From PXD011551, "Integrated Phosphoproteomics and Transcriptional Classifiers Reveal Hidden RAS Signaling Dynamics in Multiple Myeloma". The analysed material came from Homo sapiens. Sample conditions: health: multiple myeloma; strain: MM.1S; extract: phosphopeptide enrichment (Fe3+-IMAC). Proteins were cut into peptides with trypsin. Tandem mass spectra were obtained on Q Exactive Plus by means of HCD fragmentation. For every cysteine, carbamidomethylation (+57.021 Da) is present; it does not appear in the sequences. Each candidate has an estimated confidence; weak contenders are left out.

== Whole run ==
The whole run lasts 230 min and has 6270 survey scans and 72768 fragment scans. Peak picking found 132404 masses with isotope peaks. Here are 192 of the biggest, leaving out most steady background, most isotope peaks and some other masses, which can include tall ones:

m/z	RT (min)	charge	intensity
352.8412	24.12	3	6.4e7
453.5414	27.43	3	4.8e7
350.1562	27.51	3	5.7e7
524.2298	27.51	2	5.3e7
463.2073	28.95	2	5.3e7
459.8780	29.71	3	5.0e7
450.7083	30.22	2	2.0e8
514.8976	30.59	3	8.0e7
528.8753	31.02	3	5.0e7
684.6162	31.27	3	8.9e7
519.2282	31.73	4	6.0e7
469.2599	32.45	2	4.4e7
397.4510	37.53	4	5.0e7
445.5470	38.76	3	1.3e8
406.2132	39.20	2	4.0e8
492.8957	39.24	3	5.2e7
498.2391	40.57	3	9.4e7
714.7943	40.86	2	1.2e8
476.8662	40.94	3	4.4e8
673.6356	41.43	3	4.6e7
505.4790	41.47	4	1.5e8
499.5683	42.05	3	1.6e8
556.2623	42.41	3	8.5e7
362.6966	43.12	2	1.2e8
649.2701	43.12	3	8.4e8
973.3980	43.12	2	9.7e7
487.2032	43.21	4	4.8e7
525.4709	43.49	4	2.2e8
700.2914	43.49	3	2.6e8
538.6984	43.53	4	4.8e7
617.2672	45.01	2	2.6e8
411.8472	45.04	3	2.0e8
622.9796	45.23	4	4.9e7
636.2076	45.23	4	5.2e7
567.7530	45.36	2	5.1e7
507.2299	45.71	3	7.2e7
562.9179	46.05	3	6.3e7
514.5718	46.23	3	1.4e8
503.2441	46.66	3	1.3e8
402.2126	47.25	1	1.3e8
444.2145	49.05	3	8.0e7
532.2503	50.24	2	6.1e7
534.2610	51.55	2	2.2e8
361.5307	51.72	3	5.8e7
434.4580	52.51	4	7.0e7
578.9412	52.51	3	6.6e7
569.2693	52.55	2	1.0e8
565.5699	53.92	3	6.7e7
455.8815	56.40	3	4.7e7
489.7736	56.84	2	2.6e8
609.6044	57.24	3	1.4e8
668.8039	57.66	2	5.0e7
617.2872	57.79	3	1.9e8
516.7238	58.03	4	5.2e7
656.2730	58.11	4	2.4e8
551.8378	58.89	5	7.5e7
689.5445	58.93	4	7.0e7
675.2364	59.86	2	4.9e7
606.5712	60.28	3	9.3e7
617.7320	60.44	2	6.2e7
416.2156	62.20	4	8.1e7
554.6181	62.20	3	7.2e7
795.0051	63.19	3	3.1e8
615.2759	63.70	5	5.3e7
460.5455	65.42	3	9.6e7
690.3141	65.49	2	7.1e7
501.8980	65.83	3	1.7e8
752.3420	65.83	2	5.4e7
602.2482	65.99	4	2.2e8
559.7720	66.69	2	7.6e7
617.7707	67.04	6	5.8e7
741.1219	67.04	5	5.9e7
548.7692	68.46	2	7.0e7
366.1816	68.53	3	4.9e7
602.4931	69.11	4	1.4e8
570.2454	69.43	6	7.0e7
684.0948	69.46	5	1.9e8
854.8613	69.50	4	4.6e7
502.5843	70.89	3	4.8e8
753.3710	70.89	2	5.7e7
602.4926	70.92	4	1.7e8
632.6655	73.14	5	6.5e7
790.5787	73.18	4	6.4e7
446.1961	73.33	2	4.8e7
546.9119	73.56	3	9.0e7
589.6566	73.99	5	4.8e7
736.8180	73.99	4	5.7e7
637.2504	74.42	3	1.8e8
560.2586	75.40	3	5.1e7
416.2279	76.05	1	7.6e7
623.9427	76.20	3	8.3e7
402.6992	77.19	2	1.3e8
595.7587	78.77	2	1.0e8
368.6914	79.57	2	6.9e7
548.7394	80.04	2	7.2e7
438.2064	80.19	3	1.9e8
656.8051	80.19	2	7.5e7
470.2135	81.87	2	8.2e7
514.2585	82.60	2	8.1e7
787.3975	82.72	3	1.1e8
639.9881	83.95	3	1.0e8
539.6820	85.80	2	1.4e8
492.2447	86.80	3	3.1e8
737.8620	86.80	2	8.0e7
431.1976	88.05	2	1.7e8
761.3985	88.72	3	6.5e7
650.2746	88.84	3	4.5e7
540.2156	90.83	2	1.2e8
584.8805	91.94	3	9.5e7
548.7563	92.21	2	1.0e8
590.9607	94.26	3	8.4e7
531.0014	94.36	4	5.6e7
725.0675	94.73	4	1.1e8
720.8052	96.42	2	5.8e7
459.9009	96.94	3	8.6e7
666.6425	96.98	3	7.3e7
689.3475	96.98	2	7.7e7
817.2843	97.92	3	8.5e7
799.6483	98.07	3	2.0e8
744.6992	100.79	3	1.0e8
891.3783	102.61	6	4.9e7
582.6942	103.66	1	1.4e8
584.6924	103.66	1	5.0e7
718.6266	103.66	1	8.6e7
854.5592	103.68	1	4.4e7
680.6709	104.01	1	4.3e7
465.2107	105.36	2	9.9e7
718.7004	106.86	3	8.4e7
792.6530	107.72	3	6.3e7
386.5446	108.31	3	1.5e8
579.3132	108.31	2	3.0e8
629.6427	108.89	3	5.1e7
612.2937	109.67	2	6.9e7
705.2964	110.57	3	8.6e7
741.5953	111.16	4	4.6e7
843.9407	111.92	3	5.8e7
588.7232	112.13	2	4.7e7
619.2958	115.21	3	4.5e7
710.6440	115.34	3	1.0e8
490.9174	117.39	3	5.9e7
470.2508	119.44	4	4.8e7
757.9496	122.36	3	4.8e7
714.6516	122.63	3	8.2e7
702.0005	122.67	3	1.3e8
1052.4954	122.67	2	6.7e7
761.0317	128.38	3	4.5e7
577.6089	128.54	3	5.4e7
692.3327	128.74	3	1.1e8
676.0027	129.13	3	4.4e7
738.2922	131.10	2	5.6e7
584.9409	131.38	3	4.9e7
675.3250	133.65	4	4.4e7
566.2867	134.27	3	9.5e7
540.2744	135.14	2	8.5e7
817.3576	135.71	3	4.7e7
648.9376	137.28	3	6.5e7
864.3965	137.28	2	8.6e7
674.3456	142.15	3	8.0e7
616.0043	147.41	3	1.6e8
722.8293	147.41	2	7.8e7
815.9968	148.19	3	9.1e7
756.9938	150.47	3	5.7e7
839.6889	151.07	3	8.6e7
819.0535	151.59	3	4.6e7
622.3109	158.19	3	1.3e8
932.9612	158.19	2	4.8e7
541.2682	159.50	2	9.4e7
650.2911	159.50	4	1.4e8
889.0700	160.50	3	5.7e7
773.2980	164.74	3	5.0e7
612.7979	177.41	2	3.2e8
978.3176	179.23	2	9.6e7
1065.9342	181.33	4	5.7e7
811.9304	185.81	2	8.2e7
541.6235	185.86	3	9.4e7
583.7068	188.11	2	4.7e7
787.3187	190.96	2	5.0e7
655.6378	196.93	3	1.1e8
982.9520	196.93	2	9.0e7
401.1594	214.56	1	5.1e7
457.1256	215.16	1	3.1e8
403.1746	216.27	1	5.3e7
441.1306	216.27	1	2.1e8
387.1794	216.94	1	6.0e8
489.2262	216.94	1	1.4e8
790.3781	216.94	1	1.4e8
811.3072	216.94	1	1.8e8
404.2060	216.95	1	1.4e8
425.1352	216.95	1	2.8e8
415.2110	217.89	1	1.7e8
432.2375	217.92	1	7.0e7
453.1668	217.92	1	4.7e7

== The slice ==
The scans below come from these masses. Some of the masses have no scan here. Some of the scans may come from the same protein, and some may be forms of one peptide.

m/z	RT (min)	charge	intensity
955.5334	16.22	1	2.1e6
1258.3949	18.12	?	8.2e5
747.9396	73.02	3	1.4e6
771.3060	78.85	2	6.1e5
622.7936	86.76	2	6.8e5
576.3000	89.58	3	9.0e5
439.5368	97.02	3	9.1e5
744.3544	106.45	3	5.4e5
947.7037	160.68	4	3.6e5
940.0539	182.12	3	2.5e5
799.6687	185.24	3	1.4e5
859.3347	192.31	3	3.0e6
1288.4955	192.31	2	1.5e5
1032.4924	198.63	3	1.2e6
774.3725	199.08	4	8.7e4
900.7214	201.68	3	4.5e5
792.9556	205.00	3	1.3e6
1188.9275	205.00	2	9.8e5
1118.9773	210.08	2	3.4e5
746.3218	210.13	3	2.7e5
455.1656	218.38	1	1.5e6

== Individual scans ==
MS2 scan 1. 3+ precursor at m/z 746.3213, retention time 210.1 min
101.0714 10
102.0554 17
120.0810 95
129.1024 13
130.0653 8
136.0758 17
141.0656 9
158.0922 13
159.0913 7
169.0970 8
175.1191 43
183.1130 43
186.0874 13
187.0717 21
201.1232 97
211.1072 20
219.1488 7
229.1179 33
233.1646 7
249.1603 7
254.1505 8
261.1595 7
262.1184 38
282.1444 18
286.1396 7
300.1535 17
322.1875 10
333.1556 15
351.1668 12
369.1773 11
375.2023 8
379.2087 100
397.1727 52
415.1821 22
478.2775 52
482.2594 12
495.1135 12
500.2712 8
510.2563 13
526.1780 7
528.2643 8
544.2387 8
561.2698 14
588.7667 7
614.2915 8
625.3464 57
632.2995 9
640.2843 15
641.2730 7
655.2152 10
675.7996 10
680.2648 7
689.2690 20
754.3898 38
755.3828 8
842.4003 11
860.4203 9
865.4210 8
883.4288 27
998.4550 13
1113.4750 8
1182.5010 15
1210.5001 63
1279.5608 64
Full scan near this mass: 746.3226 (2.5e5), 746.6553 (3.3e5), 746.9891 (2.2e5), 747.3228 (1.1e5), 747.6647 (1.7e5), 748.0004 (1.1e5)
Candidates, best first:
1. EVADIFNAPS(+79.97)DDEEFVGFR, secure
Assignments:
y1+ 175.12
y2+ 322.19
y3+ 379.21
y4+ 478.28
y5+ 625.35
y6+ 754.39
y7+ 883.43
y8+ 998.46
y9+ 1113.48
y11++ 689.27
b2+ 229.12
b3+ 300.15
b4+ 415.18
b5+ 528.26
b8+ 860.42
y1-NH3+ 158.09
y7-H2O+ 865.42
y10-H3PO4+ 1182.50
y11-H3PO4+ 1279.56
y11-H3PO4++ 640.28
y11-H2O++ 680.26
y12-H3PO4++ 675.80
b2-H2O+ 211.11
b3-H2O+ 282.14
b4-H2O+ 397.17
b5-H2O+ 510.26
b8-H2O+ 842.40
a1+ 102.06
a2+ 201.12
a5+ 500.27
int AP 169.10
int NA 186.09
int AD 187.07
int IF-CO 233.16
int IF 261.16
int FN 262.12
int VAD 286.14
int FNA 333.16
int IFN 375.20
int PS(+79.97)DD 495.11
immonium F 120.08

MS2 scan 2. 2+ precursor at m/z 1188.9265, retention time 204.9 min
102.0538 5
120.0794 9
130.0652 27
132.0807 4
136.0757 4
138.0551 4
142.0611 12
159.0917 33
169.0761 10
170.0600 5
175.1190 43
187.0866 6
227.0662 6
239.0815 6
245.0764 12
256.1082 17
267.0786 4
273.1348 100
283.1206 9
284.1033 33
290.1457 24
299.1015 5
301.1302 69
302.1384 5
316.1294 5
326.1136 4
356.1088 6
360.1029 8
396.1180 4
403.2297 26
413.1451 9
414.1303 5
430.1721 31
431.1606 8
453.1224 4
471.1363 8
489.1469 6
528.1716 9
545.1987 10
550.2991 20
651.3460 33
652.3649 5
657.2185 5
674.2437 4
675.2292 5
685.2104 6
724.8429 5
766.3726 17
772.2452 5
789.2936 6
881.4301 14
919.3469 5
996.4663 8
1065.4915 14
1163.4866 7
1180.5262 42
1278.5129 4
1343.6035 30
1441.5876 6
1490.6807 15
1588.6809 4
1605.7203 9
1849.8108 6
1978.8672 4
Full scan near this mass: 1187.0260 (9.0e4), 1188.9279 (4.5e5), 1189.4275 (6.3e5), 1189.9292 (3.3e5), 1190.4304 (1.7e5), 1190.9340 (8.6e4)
Candidates, best first:
1. NWEDEDFYDS(+79.97)DDDTFLDR, probable
2. NWEDEDFY(+79.97)DSDDDTFLDR, outside chance
The doubt is over which residue is modified.
Assignments, assuming the first:
y1+ 175.12
y2+ 290.15
y3+ 403.23
y4+ 550.30
y5+ 651.35
y6+ 766.37
b2+ 301.13
b3+ 430.17
b4+ 545.20
b5+ 674.24
b2-H2O+ 283.12
b2-NH3+ 284.10
b3-NH3+ 413.15
b4-NH3+ 528.17
b5-NH3+ 657.22
b6-NH3+ 772.25
a2+ 273.13
int ED-H2O 227.07
int ED 245.08
int WE 316.13
int DED 360.10
int EDED 489.15
immonium E 102.05
immonium F 120.08
immonium Y 136.08
immonium W 159.09

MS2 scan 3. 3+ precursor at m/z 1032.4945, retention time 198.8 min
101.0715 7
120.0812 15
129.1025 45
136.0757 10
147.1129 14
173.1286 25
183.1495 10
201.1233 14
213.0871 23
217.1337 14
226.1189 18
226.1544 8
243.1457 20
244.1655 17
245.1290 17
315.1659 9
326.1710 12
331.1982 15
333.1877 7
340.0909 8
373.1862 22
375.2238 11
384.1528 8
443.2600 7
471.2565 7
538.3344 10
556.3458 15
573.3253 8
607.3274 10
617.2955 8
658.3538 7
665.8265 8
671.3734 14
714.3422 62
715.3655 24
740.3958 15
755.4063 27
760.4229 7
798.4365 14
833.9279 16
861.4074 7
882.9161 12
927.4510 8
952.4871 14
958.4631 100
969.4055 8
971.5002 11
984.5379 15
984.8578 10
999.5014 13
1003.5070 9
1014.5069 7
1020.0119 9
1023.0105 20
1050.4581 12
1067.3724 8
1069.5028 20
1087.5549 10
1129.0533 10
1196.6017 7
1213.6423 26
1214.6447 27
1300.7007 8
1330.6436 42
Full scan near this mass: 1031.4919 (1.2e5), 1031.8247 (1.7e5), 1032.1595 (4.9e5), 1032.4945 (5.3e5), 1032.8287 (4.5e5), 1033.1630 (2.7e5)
Candidates, best first:
1. SINKLDS(+79.97)PDPFKLNDPFQPFPGNDSPK via the M+1 peak, secure
Assignments:
y1+ 147.11
y2+ 244.17
y3+ 331.20
y6+ 617.30
y7+ 714.34
y8+ 861.41
y9+ 958.46
y12+ 1330.64
y12++ 665.83
y18++ 1023.01
y20++ 1129.05
b2+ 201.12
b3+ 315.17
b4+ 443.26
b5+ 556.35
b6+ 671.37
b9+ 1050.46
b15++ 882.92
y1-H2O+ 129.10
y2-H2O+ 226.15
y10-NH3+ 1069.50
y18-NH3++ 1014.51
b5-H2O+ 538.33
b7-H3PO4+ 740.40
b11-H3PO4+ 1196.60
b15-H3PO4++ 833.93
b18-H3PO4++ 1020.01
a2+ 173.13
parent-H3PO4+++ 999.50
int PD 213.09
int PF-CO 217.13
int QP 226.12
int NK 243.15
int PF 245.13
int PFQ 373.19
int PGND 384.15
int NKLD 471.26
immonium Q 101.07
immonium F 120.08

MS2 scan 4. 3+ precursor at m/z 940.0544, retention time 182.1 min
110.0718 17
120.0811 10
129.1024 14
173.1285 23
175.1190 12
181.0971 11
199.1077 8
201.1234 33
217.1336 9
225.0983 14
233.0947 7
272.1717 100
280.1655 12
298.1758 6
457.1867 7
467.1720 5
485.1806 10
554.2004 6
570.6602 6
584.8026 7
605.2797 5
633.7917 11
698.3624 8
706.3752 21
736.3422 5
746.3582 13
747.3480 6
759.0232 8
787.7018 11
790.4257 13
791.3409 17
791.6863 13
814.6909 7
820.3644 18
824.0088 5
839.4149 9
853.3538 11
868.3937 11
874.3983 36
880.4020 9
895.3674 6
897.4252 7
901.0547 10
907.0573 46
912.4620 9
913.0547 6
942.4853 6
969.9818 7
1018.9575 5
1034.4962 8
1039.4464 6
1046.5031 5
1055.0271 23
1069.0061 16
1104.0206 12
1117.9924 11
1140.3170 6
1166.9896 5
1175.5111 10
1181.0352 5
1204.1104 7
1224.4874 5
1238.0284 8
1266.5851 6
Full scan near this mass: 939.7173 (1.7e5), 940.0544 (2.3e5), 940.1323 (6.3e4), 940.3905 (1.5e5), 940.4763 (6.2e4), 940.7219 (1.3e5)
Candidates, best first:
1. MESHS(+79.97)EDEDLAGAVGGLGWNSRS(+79.97)PR via the M+1 peak, probable
2. MESHS(+79.97)EDEDLAGAVGGLGWNS(+79.97)RSPR via the M+1 peak, outside chance
The doubt is over which residue is modified.
Assignments, assuming the first:
y1+ 175.12
y2+ 272.17
y8+ 1039.45
y10++ 605.28
y11+ 1266.59
y11++ 633.79
y14++ 747.35
y16++ 839.41
y19++ 1018.96
y21++ 1166.99
y22+++ 824.01
b4+ 485.18
b9+ 1140.32
b9++ 570.66
y6-H3PO4+ 698.36
y11-H3PO4++ 584.80
y16-H3PO4++ 790.43
y18-H3PO4++ 912.46
y19-H3PO4++ 969.98
y20-H3PO4++ 1034.50
y21-H3PO4++ 1117.99
b4-H2O+ 467.17
b5-H3PO4+ 554.20
a2+ 233.09
a4+ 457.19
parent-H3PO4+++ 907.06
int SH 225.10
immonium H 110.07

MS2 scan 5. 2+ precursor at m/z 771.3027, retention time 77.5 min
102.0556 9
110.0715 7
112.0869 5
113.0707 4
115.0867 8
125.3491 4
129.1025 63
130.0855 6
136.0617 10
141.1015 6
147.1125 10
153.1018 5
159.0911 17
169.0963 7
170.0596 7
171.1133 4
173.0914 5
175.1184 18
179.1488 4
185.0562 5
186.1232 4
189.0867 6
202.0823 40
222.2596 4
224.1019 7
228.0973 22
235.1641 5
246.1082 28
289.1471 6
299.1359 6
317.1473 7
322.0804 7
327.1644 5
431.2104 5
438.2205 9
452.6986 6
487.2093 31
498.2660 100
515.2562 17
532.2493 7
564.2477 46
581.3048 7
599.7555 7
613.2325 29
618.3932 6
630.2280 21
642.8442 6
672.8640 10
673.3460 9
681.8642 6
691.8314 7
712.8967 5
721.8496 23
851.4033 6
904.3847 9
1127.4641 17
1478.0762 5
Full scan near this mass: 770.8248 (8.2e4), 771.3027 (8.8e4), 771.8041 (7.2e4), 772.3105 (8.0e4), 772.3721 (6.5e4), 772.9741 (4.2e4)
Candidates, best first:
1. TSGAPGS(+79.97)PQT(+79.97)PPER, secure
Assignments:
y1+ 175.12
y4+ 498.27
y7+ 904.38
y7++ 452.70
y10++ 613.23
b2+ 189.09
b3+ 246.11
b4+ 317.15
y5-H3PO4+ 581.30
y8-H3PO4++ 487.21
y10-H3PO4++ 564.25
b3-H2O+ 228.10
b4-H2O+ 299.14
int AP-CO 141.10
int AP 169.10
int PGS(+79.97) 322.08
immonium E 102.06
immonium R-NH3 112.09

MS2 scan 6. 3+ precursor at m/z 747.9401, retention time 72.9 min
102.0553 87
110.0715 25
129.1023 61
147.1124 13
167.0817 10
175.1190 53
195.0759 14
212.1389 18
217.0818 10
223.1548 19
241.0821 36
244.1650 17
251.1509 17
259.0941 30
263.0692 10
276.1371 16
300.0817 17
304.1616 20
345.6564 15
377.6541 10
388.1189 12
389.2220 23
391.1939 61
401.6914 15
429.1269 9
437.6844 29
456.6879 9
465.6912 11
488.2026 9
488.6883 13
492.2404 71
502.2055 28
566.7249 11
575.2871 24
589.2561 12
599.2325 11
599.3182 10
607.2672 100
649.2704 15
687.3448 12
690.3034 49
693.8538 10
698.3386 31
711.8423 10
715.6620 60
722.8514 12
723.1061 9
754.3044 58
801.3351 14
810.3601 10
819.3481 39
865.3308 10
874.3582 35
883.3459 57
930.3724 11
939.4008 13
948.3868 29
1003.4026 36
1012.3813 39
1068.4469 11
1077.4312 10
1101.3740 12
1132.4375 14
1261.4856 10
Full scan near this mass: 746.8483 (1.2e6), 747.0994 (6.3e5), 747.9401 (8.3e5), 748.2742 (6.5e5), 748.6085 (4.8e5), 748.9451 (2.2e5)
Candidates, best first:
1. KM(+15.99)LGEDS(+79.97)DEEEEM(+15.99)DTSER, secure
Assignments:
y1+ 175.12
y2+ 304.16
y3+ 391.19
y4+ 492.24
y5+ 607.27
y6+ 754.30
y6++ 377.65
y7+ 883.35
y8+ 1012.38
b2+ 276.14
b3+ 389.22
b5+ 575.29
b6+ 690.30
b6++ 345.66
b9+ 1101.37
y5-H2O+ 589.26
y7-CH4SO+ 819.35
y7-H2O+ 865.33
y8-CH4SO+ 948.39
y9-CH4SO+ 1077.43
b2-CH4SO+ 212.14
b8-H3PO4+ 874.36
b8-H3PO4++ 437.68
b9-H3PO4+ 1003.40
b9-H3PO4++ 502.21
b10-H3PO4+ 1132.44
b10-H3PO4++ 566.72
b11-H3PO4+ 1261.49
int DT 217.08
int EE-H2O 241.08
int EE 259.09
int M(+15.99)D 263.07
immonium E 102.06

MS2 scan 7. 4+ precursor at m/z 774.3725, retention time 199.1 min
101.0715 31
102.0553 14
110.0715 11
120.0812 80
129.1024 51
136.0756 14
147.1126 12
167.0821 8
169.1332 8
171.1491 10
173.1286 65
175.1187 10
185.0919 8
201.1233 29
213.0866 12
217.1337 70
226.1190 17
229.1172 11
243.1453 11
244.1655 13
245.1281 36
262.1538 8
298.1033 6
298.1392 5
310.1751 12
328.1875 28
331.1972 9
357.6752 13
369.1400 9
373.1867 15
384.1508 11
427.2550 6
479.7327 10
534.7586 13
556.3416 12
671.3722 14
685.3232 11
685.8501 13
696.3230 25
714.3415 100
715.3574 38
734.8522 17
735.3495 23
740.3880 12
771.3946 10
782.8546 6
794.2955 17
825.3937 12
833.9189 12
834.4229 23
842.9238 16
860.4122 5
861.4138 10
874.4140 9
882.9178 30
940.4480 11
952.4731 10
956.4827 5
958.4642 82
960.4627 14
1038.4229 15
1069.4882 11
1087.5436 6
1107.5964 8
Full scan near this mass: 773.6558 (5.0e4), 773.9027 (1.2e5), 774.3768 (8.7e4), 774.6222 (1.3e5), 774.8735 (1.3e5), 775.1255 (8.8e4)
Candidates, best first:
1. SINKLDS(+79.97)PDPFKLNDPFQPFPGNDSPK, secure
Assignments:
y1+ 147.11
y2+ 244.17
y3+ 331.20
y7+ 714.34
y7++ 357.68
y8+ 861.41
y9+ 958.46
y9++ 479.73
b2+ 201.12
b5+ 556.34
b6+ 671.37
b14++ 825.39
b15++ 882.92
y1-H2O+ 129.10
y7-H2O+ 696.32
y9-H2O+ 940.45
y10-NH3+ 1069.49
y10-H2O++ 534.76
b3-NH3+ 298.14
b7-H3PO4+ 740.39
b9-H3PO4+ 952.47
b15-H3PO4++ 833.92
a2+ 173.13
int SP-H2O 167.08
int SP 185.09
int PD 213.09
int PF-CO 217.13
int QP 226.12
int LD 229.12
int NK 243.15
int PF 245.13
int PFQ 373.19
int PGND 384.15
immonium Q 101.07
immonium F 120.08
b15-H3PO4++ iso1 834.42

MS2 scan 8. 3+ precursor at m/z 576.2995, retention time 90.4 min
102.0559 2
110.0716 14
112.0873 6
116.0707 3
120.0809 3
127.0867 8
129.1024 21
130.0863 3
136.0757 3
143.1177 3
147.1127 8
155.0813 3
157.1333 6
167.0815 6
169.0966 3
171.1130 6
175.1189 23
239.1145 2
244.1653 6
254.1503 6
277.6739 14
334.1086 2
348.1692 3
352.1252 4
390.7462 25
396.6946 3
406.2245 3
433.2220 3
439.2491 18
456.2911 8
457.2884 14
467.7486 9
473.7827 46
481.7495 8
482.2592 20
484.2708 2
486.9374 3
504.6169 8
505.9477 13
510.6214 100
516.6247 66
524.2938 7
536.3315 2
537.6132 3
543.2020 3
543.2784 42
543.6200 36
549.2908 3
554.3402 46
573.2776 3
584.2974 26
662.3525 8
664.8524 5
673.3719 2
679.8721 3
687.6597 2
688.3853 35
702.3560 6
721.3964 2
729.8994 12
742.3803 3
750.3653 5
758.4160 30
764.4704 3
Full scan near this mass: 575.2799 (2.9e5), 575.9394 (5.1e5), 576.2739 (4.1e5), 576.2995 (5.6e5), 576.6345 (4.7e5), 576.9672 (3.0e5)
Candidates, best first:
1. IGT(+79.97)PTRPCPLPPGKR, secure
Assignments:
y1+ 175.12
y4+ 457.29
y5+ 554.34
y5++ 277.67
y7+ 764.47
y12++ 688.39
b2+ 171.11
b3+ 352.13
y12-NH3++ 679.87
y13-H3PO4++ 729.90
y14-H3PO4++ 758.42
b3-H3PO4+ 254.15
b8-H3PO4++ 433.22
b9-H3PO4++ 481.75
a2+ 143.12
immonium R-NH3 112.09

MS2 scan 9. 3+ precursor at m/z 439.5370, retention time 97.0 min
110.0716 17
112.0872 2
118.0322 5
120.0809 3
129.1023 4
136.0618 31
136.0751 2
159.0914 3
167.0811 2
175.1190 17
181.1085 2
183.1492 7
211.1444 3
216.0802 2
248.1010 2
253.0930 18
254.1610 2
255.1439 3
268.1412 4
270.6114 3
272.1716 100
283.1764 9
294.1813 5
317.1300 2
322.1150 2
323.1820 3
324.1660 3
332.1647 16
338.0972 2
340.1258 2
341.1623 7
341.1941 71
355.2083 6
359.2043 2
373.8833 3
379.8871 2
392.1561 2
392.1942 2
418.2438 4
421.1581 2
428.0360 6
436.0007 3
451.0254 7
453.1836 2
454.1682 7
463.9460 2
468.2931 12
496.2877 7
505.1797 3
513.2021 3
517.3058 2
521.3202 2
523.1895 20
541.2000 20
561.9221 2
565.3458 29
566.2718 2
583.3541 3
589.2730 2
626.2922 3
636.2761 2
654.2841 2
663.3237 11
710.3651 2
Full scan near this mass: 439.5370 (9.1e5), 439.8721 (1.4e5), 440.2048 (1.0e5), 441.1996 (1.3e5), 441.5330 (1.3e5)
Candidates, best first:
1. HDSGGSLPLT(+79.97)PR, secure
Assignments:
y1+ 175.12
y2+ 272.17
y3+ 453.18
y4+ 566.27
y5+ 663.32
y5++ 332.16
b2+ 253.09
b3+ 340.13
b5+ 454.17
b6+ 541.20
b7+ 654.28
y2-H2O+ 254.16
y2-NH3+ 255.14
y3-H3PO4+ 355.21
y4-H3PO4+ 468.29
y5-H3PO4+ 565.35
y5-H3PO4++ 283.18
b3-H2O+ 322.12
b6-H2O+ 523.19
b7-H2O+ 636.28
a6+ 513.20
a7+ 626.29
int LP-CO 183.15
int LP 211.14
int PLT(+79.97) 392.16
immonium H 110.07
immonium R-NH3 112.09

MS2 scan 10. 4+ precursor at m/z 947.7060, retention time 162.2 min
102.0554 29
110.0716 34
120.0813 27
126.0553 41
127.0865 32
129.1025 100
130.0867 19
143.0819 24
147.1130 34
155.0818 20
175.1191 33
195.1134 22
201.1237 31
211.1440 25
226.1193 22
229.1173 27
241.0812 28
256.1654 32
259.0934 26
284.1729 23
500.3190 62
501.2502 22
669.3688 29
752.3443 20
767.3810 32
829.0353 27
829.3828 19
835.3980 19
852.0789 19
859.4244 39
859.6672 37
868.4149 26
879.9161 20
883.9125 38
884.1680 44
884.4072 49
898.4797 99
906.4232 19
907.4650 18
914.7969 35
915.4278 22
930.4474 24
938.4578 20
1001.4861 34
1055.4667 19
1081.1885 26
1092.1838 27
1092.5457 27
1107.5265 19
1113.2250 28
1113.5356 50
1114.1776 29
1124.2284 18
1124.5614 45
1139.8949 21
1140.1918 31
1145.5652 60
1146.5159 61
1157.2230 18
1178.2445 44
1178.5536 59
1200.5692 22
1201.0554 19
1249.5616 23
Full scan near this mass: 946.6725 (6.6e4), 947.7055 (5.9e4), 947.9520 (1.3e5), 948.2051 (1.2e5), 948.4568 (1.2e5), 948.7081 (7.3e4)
Candidates, best first:
1. AAIPPPVYEEQDRPRS(+79.97)PTGPSNSFLANM(+15.99)GGTVAHK, outside chance
2. AAIPPPVY(+79.97)EEQDRPRSPTGPSNSFLANM(+15.99)GGTVAHK, outside chance
3. AAIPPPVYEEQDRPRSPTGPS(+79.97)NSFLANM(+15.99)GGTVAHK, outside chance
4. AAIPPPVYEEQDRPRSPT(+79.97)GPSNSFLANM(+15.99)GGTVAHK, outside chance
The doubt is over which residue is modified.
Assignments, assuming the first:
y1+ 147.11
y2+ 284.17
y7+ 669.37
y9+ 930.45
y10+ 1001.49
y10++ 501.25
y32++++ 883.91
b2+ 143.08
b3+ 256.17
y1-H2O+ 129.10
y1-NH3+ 130.09
immonium E 102.06
immonium H 110.07
immonium F 120.08
y32++++ iso1 884.17

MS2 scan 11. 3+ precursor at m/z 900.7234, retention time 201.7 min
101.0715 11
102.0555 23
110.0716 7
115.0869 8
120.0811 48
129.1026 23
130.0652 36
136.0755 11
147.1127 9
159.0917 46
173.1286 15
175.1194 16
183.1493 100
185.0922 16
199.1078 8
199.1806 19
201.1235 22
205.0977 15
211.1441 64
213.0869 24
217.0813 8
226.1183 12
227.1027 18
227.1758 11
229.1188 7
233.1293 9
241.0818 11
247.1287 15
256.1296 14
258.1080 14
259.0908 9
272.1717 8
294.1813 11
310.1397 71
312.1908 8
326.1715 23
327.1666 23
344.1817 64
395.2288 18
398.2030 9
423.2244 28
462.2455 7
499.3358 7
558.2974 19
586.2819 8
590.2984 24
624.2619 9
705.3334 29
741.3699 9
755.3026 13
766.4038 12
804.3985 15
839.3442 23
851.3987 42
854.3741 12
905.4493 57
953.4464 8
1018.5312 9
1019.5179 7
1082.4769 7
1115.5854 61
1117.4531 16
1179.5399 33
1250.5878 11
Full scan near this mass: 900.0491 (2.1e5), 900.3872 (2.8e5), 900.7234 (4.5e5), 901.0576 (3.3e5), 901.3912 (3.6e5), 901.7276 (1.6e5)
Candidates, best first:
1. RDSFIGT(+79.97)PYWM(+15.99)APEVVMCETSK, uncertain
2. RDS(+79.97)FIGTPYWM(+15.99)APEVVMCETSK, outside chance
3. RDSFIGTPY(+79.97)WM(+15.99)APEVVMCETSK, outside chance
The doubt is over which residue is modified.
Assignments, assuming the first:
y1+ 147.11
y5+ 624.26
y6+ 755.30
y7+ 854.37
y8+ 953.45
y9+ 1082.48
y10+ 1179.54
y11+ 1250.59
b9+ 1117.45
y1-H2O+ 129.10
y3-H2O++ 159.09
b7-H2O+ 839.34
immonium E 102.06
immonium F 120.08
immonium Y 136.08
Looks chimeric with: ILDEDS(+79.97)WSDGEQEPITVDQTWR (3+, m/z 900.39): y1+ 175.12, b2+ 227.18, y3+ 462.25, y5+ 705.33, y6+ 804.40, y7+ 905.45, y8+ 1018.53, y9+ 1115.59

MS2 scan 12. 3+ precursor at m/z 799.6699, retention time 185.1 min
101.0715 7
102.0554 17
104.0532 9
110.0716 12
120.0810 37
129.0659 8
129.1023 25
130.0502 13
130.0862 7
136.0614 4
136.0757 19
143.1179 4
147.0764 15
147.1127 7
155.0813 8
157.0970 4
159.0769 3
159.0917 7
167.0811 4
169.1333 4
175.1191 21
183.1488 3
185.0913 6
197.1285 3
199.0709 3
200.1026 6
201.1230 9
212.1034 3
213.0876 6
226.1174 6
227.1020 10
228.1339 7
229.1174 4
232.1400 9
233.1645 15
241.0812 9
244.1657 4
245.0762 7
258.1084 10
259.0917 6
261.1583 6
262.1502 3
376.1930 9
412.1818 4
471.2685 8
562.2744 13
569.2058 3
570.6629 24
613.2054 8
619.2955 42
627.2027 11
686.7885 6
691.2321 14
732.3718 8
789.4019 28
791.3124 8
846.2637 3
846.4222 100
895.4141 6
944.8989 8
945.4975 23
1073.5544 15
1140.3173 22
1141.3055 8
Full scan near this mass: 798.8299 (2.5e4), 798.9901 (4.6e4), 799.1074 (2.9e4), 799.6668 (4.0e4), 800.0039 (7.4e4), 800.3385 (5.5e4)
Candidates, best first:
1. MESHS(+79.97)EDEDLAGAVGGLGWNSR, uncertain
2. MES(+79.97)HSEDEDLAGAVGGLGWNSR, uncertain
The doubt is over which residue is modified.
Assignments, assuming the first:
y1+ 175.12
y2+ 262.15
y3+ 376.19
y4+ 562.27
y5+ 619.30
y6+ 732.37
y7+ 789.40
y8+ 846.42
y9+ 945.50
y11+ 1073.55
b9+ 1140.32
b9++ 570.66
b10++ 627.20
b12++ 691.23
int AG-CO 101.07
int AG 129.07
int VG-CO 129.10
int VG 157.10
int AGA 200.10
int DL-CO 201.12
int GAV 228.13
int DL 229.12
int ED 245.08
immonium E 102.06
immonium M 104.05
immonium H 110.07
immonium W 159.09

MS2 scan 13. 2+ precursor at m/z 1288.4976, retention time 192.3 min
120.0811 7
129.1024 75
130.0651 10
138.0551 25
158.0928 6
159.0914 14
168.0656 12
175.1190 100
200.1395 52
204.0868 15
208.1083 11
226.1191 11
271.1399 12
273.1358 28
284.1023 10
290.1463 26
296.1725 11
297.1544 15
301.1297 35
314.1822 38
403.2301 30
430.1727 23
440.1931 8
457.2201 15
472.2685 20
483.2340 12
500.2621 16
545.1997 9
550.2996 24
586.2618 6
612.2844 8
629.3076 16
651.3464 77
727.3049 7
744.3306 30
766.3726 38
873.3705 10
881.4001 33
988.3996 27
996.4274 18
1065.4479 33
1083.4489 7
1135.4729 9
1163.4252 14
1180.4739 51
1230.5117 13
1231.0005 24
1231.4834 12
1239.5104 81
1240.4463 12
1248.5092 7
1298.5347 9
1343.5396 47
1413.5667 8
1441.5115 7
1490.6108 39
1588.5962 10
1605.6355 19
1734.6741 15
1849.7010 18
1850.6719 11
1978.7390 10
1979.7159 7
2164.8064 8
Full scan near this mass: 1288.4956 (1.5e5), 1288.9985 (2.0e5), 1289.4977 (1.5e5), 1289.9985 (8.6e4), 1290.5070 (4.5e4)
Against scan 2, this peptide measures about 199.14 Da heavier. The peaks in common include scan 2's y1+, y2+, y3+, y4+, y5+ and y6+. Shifted by that mass: that scan's b2+ to 500.26 (b4+ here), b3+ to 629.31 (b5+ here), b4+ to 744.33 (b6+ here), b5+ to 873.37 (b7+ here).
Candidates, best first:
1. AKNWEDEDFYDS(+79.97)DDDTFLDR, secure
Assignments:
y1+ 175.12
y2+ 290.15
y3+ 403.23
y4+ 550.30
y5+ 651.35
y6+ 766.37
y7+ 881.40
y8+ 996.43
y9+ 1163.43
y11+ 1441.51
y12+ 1588.60
b2+ 200.14
b3+ 314.18
b4+ 500.26
b5+ 629.31
b6+ 744.33
b7+ 873.37
b8+ 988.40
b9+ 1135.47
b10+ 1298.53
b11+ 1413.57
y1-NH3+ 158.09
y9-H3PO4+ 1065.45
y10-H3PO4+ 1180.47
y11-H3PO4+ 1343.54
y12-H3PO4+ 1490.61
y13-H3PO4+ 1605.64
y14-H3PO4+ 1734.67
y15-H3PO4+ 1849.70
y16-H3PO4+ 1978.74
b3-H2O+ 296.17
b3-NH3+ 297.15
b4-NH3+ 483.23
b6-NH3+ 727.30
a4+ 472.27
parent-H3PO4++ 1239.51
int NW-CO 273.14
int NW 301.13
int NWE 430.17
int NWED 545.20
immonium F 120.08
immonium W 159.09

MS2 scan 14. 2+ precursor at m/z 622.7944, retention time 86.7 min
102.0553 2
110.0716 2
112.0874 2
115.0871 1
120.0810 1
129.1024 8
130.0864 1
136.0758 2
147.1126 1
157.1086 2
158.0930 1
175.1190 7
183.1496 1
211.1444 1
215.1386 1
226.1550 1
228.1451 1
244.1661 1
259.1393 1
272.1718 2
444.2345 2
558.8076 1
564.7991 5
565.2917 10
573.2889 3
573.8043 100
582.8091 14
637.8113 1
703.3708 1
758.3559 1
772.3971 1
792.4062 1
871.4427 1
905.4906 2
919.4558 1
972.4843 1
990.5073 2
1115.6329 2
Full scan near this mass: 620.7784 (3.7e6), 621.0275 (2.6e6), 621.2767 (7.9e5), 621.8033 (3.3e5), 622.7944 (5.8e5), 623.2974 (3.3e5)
Candidates, best first:
1. RAFS(+79.97)EGQITR, secure
Assignments:
y1+ 175.12
y6+ 703.37
b2+ 228.15
y1-H2O+ 157.11
y1-NH3+ 158.09
y2-NH3+ 259.14
y7-H3PO4+ 772.40
y8-H3PO4+ 919.46
y9-H3PO4+ 990.51
b4-H3PO4+ 444.23
b5-H3PO4+ 573.29
b7-H3PO4+ 758.36
b8-H3PO4+ 871.44
b9-H3PO4+ 972.48
parent-H3PO4++ 573.80
int IT 215.14
immonium E 102.06
immonium R-NH3 112.09
immonium F 120.08

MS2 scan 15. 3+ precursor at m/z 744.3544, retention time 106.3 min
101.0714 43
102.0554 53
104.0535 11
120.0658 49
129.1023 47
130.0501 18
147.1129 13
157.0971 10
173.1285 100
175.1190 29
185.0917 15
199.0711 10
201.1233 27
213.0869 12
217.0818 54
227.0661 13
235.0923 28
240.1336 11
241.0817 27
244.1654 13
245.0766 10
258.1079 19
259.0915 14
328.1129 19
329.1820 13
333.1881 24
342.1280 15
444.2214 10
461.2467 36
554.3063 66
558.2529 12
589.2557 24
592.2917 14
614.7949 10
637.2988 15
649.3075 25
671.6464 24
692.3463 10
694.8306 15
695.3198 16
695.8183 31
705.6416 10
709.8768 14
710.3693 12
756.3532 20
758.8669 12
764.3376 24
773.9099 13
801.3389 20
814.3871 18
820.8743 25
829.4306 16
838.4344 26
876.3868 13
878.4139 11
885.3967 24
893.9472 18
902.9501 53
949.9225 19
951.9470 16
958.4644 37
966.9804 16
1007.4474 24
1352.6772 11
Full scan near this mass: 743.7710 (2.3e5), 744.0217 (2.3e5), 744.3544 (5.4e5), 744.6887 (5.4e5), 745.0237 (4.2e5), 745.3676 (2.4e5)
Candidates, best first:
1. SLQEEQSRPPTAVSS(+79.97)PGGPAR, uncertain
2. SLQEEQSRPPTAVS(+79.97)SPGGPAR, outside chance
3. SLQEEQSRPPT(+79.97)AVSSPGGPAR, outside chance
The doubt is over which residue is modified.
Assignments, assuming the first:
y1+ 175.12
y6+ 554.31
y13++ 637.30
y15++ 758.87
y18++ 951.95
b2+ 201.12
b3+ 329.18
b8+ 958.46
y15-H3PO4++ 709.88
y16-H3PO4++ 773.91
y16-NH3++ 814.39
y17-H3PO4++ 838.43
y17-H2O++ 878.41
y18-H3PO4++ 902.95
y19-H3PO4++ 966.98
y19-NH3++ 1007.45
a2+ 173.13
immonium Q 101.07
immonium E 102.06

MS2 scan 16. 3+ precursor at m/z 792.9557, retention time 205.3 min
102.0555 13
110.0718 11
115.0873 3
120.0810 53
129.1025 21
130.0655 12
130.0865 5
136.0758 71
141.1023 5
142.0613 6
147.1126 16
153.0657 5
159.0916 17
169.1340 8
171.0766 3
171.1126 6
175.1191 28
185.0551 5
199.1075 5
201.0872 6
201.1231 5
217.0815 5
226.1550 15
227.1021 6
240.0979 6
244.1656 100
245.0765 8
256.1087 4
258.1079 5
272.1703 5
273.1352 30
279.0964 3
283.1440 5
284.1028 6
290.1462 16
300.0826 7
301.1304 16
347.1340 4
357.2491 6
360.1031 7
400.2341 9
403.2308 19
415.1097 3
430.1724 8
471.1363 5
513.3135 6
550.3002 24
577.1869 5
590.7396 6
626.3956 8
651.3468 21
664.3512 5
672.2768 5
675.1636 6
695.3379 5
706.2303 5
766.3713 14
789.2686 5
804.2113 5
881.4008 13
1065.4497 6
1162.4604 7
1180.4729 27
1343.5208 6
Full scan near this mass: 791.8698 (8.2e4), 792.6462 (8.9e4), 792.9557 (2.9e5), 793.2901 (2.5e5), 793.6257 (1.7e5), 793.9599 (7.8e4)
Same neutral mass as scan 2, in a different charge state and at about the same time. Recurring here: scan 2's b2+, b3+, y1+, y2+, y3+, y4+, y5+ and y6+.
Candidates, best first:
1. NWEDEDFYDS(+79.97)DDDTFLDR, secure
Assignments:
y1+ 175.12
y2+ 290.15
y3+ 403.23
y4+ 550.30
y5+ 651.35
y6+ 766.37
y7+ 881.40
b2+ 301.13
b3+ 430.17
b6+ 789.27
y9-H3PO4+ 1065.45
y10-H3PO4+ 1180.47
y10-H3PO4++ 590.74
y11-H3PO4++ 672.28
b2-NH3+ 284.10
a2+ 273.14
int DT 217.08
int ED 245.08
int YD 279.10
int DED 360.10
immonium E 102.06
immonium F 120.08
immonium Y 136.08
immonium W 159.09

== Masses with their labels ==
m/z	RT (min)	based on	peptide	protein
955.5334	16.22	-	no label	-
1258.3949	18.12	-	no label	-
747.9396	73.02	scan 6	KM(+15.99)LGEDS(+79.97)DEEEEM(+15.99)DTSER	SLC4A1AP
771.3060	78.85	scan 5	TSGAPGS(+79.97)PQT(+79.97)PPER	HEXIM2
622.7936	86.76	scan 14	RAFS(+79.97)EGQITR	CDCA7L
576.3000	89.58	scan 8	IGT(+79.97)PTRPCPLPPGKR	EPS15
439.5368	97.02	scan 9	HDSGGSLPLT(+79.97)PR	HEXIM2
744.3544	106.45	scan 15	SLQEEQSRPPTAVSS(+79.97)PGGPAR (site uncertain)	SLC4A1AP
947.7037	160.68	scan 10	AAIPPPVYEEQDRPRS(+79.97)PTGPSNSFLANM(+15.99)GGTVAHK (only a guess)	RBM17, if the peptide is right
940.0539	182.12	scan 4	MESHS(+79.97)EDEDLAGAVGGLGWNSRS(+79.97)PR via the M+1 peak (site uncertain)	HEXIM2
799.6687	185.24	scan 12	MESHS(+79.97)EDEDLAGAVGGLGWNSR (site uncertain)	HEXIM2
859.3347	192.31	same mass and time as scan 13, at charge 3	AKNWEDEDFYDS(+79.97)DDDTFLDR	SLC4A1AP
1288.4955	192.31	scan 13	AKNWEDEDFYDS(+79.97)DDDTFLDR	SLC4A1AP
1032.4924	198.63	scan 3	SINKLDS(+79.97)PDPFKLNDPFQPFPGNDSPK via the M+1 peak	EPS15
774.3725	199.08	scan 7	SINKLDS(+79.97)PDPFKLNDPFQPFPGNDSPK	EPS15
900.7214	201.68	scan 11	RDSFIGT(+79.97)PYWM(+15.99)APEVVMCETSK (site uncertain)	SLK
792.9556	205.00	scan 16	NWEDEDFYDS(+79.97)DDDTFLDR	SLC4A1AP
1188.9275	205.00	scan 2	NWEDEDFYDS(+79.97)DDDTFLDR (site uncertain)	SLC4A1AP
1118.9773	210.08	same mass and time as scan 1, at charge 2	EVADIFNAPS(+79.97)DDEEFVGFR	CDCA7L
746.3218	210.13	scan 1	EVADIFNAPS(+79.97)DDEEFVGFR	CDCA7L
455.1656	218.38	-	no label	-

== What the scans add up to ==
- Scans 1 and 14: 2 peptides of Cell division cycle-associated 7-like protein (CDCA7L, Q96GN5). These scans cover residues 12-30 and 258-267 of its 454 residues.
- Scans 2, 6, 13, 15 and 16: 4 peptides of Kanadaptin (SLC4A1AP, Q9BWU0). These scans cover residues 76-96, 252-269 and 401-420 of its 742 residues.
- Scans 3, 7 and 8: 2 peptides of Epidermal growth factor receptor substrate 15 (EPS15, P42566). These scans cover residues 775-816 of its 896 residues.
- Scans 4, 5, 9 and 12: 4 peptides of Protein HEXIM2 (HEXIM2, Q96MH2). These scans cover residues 23-73 of its 286 residues.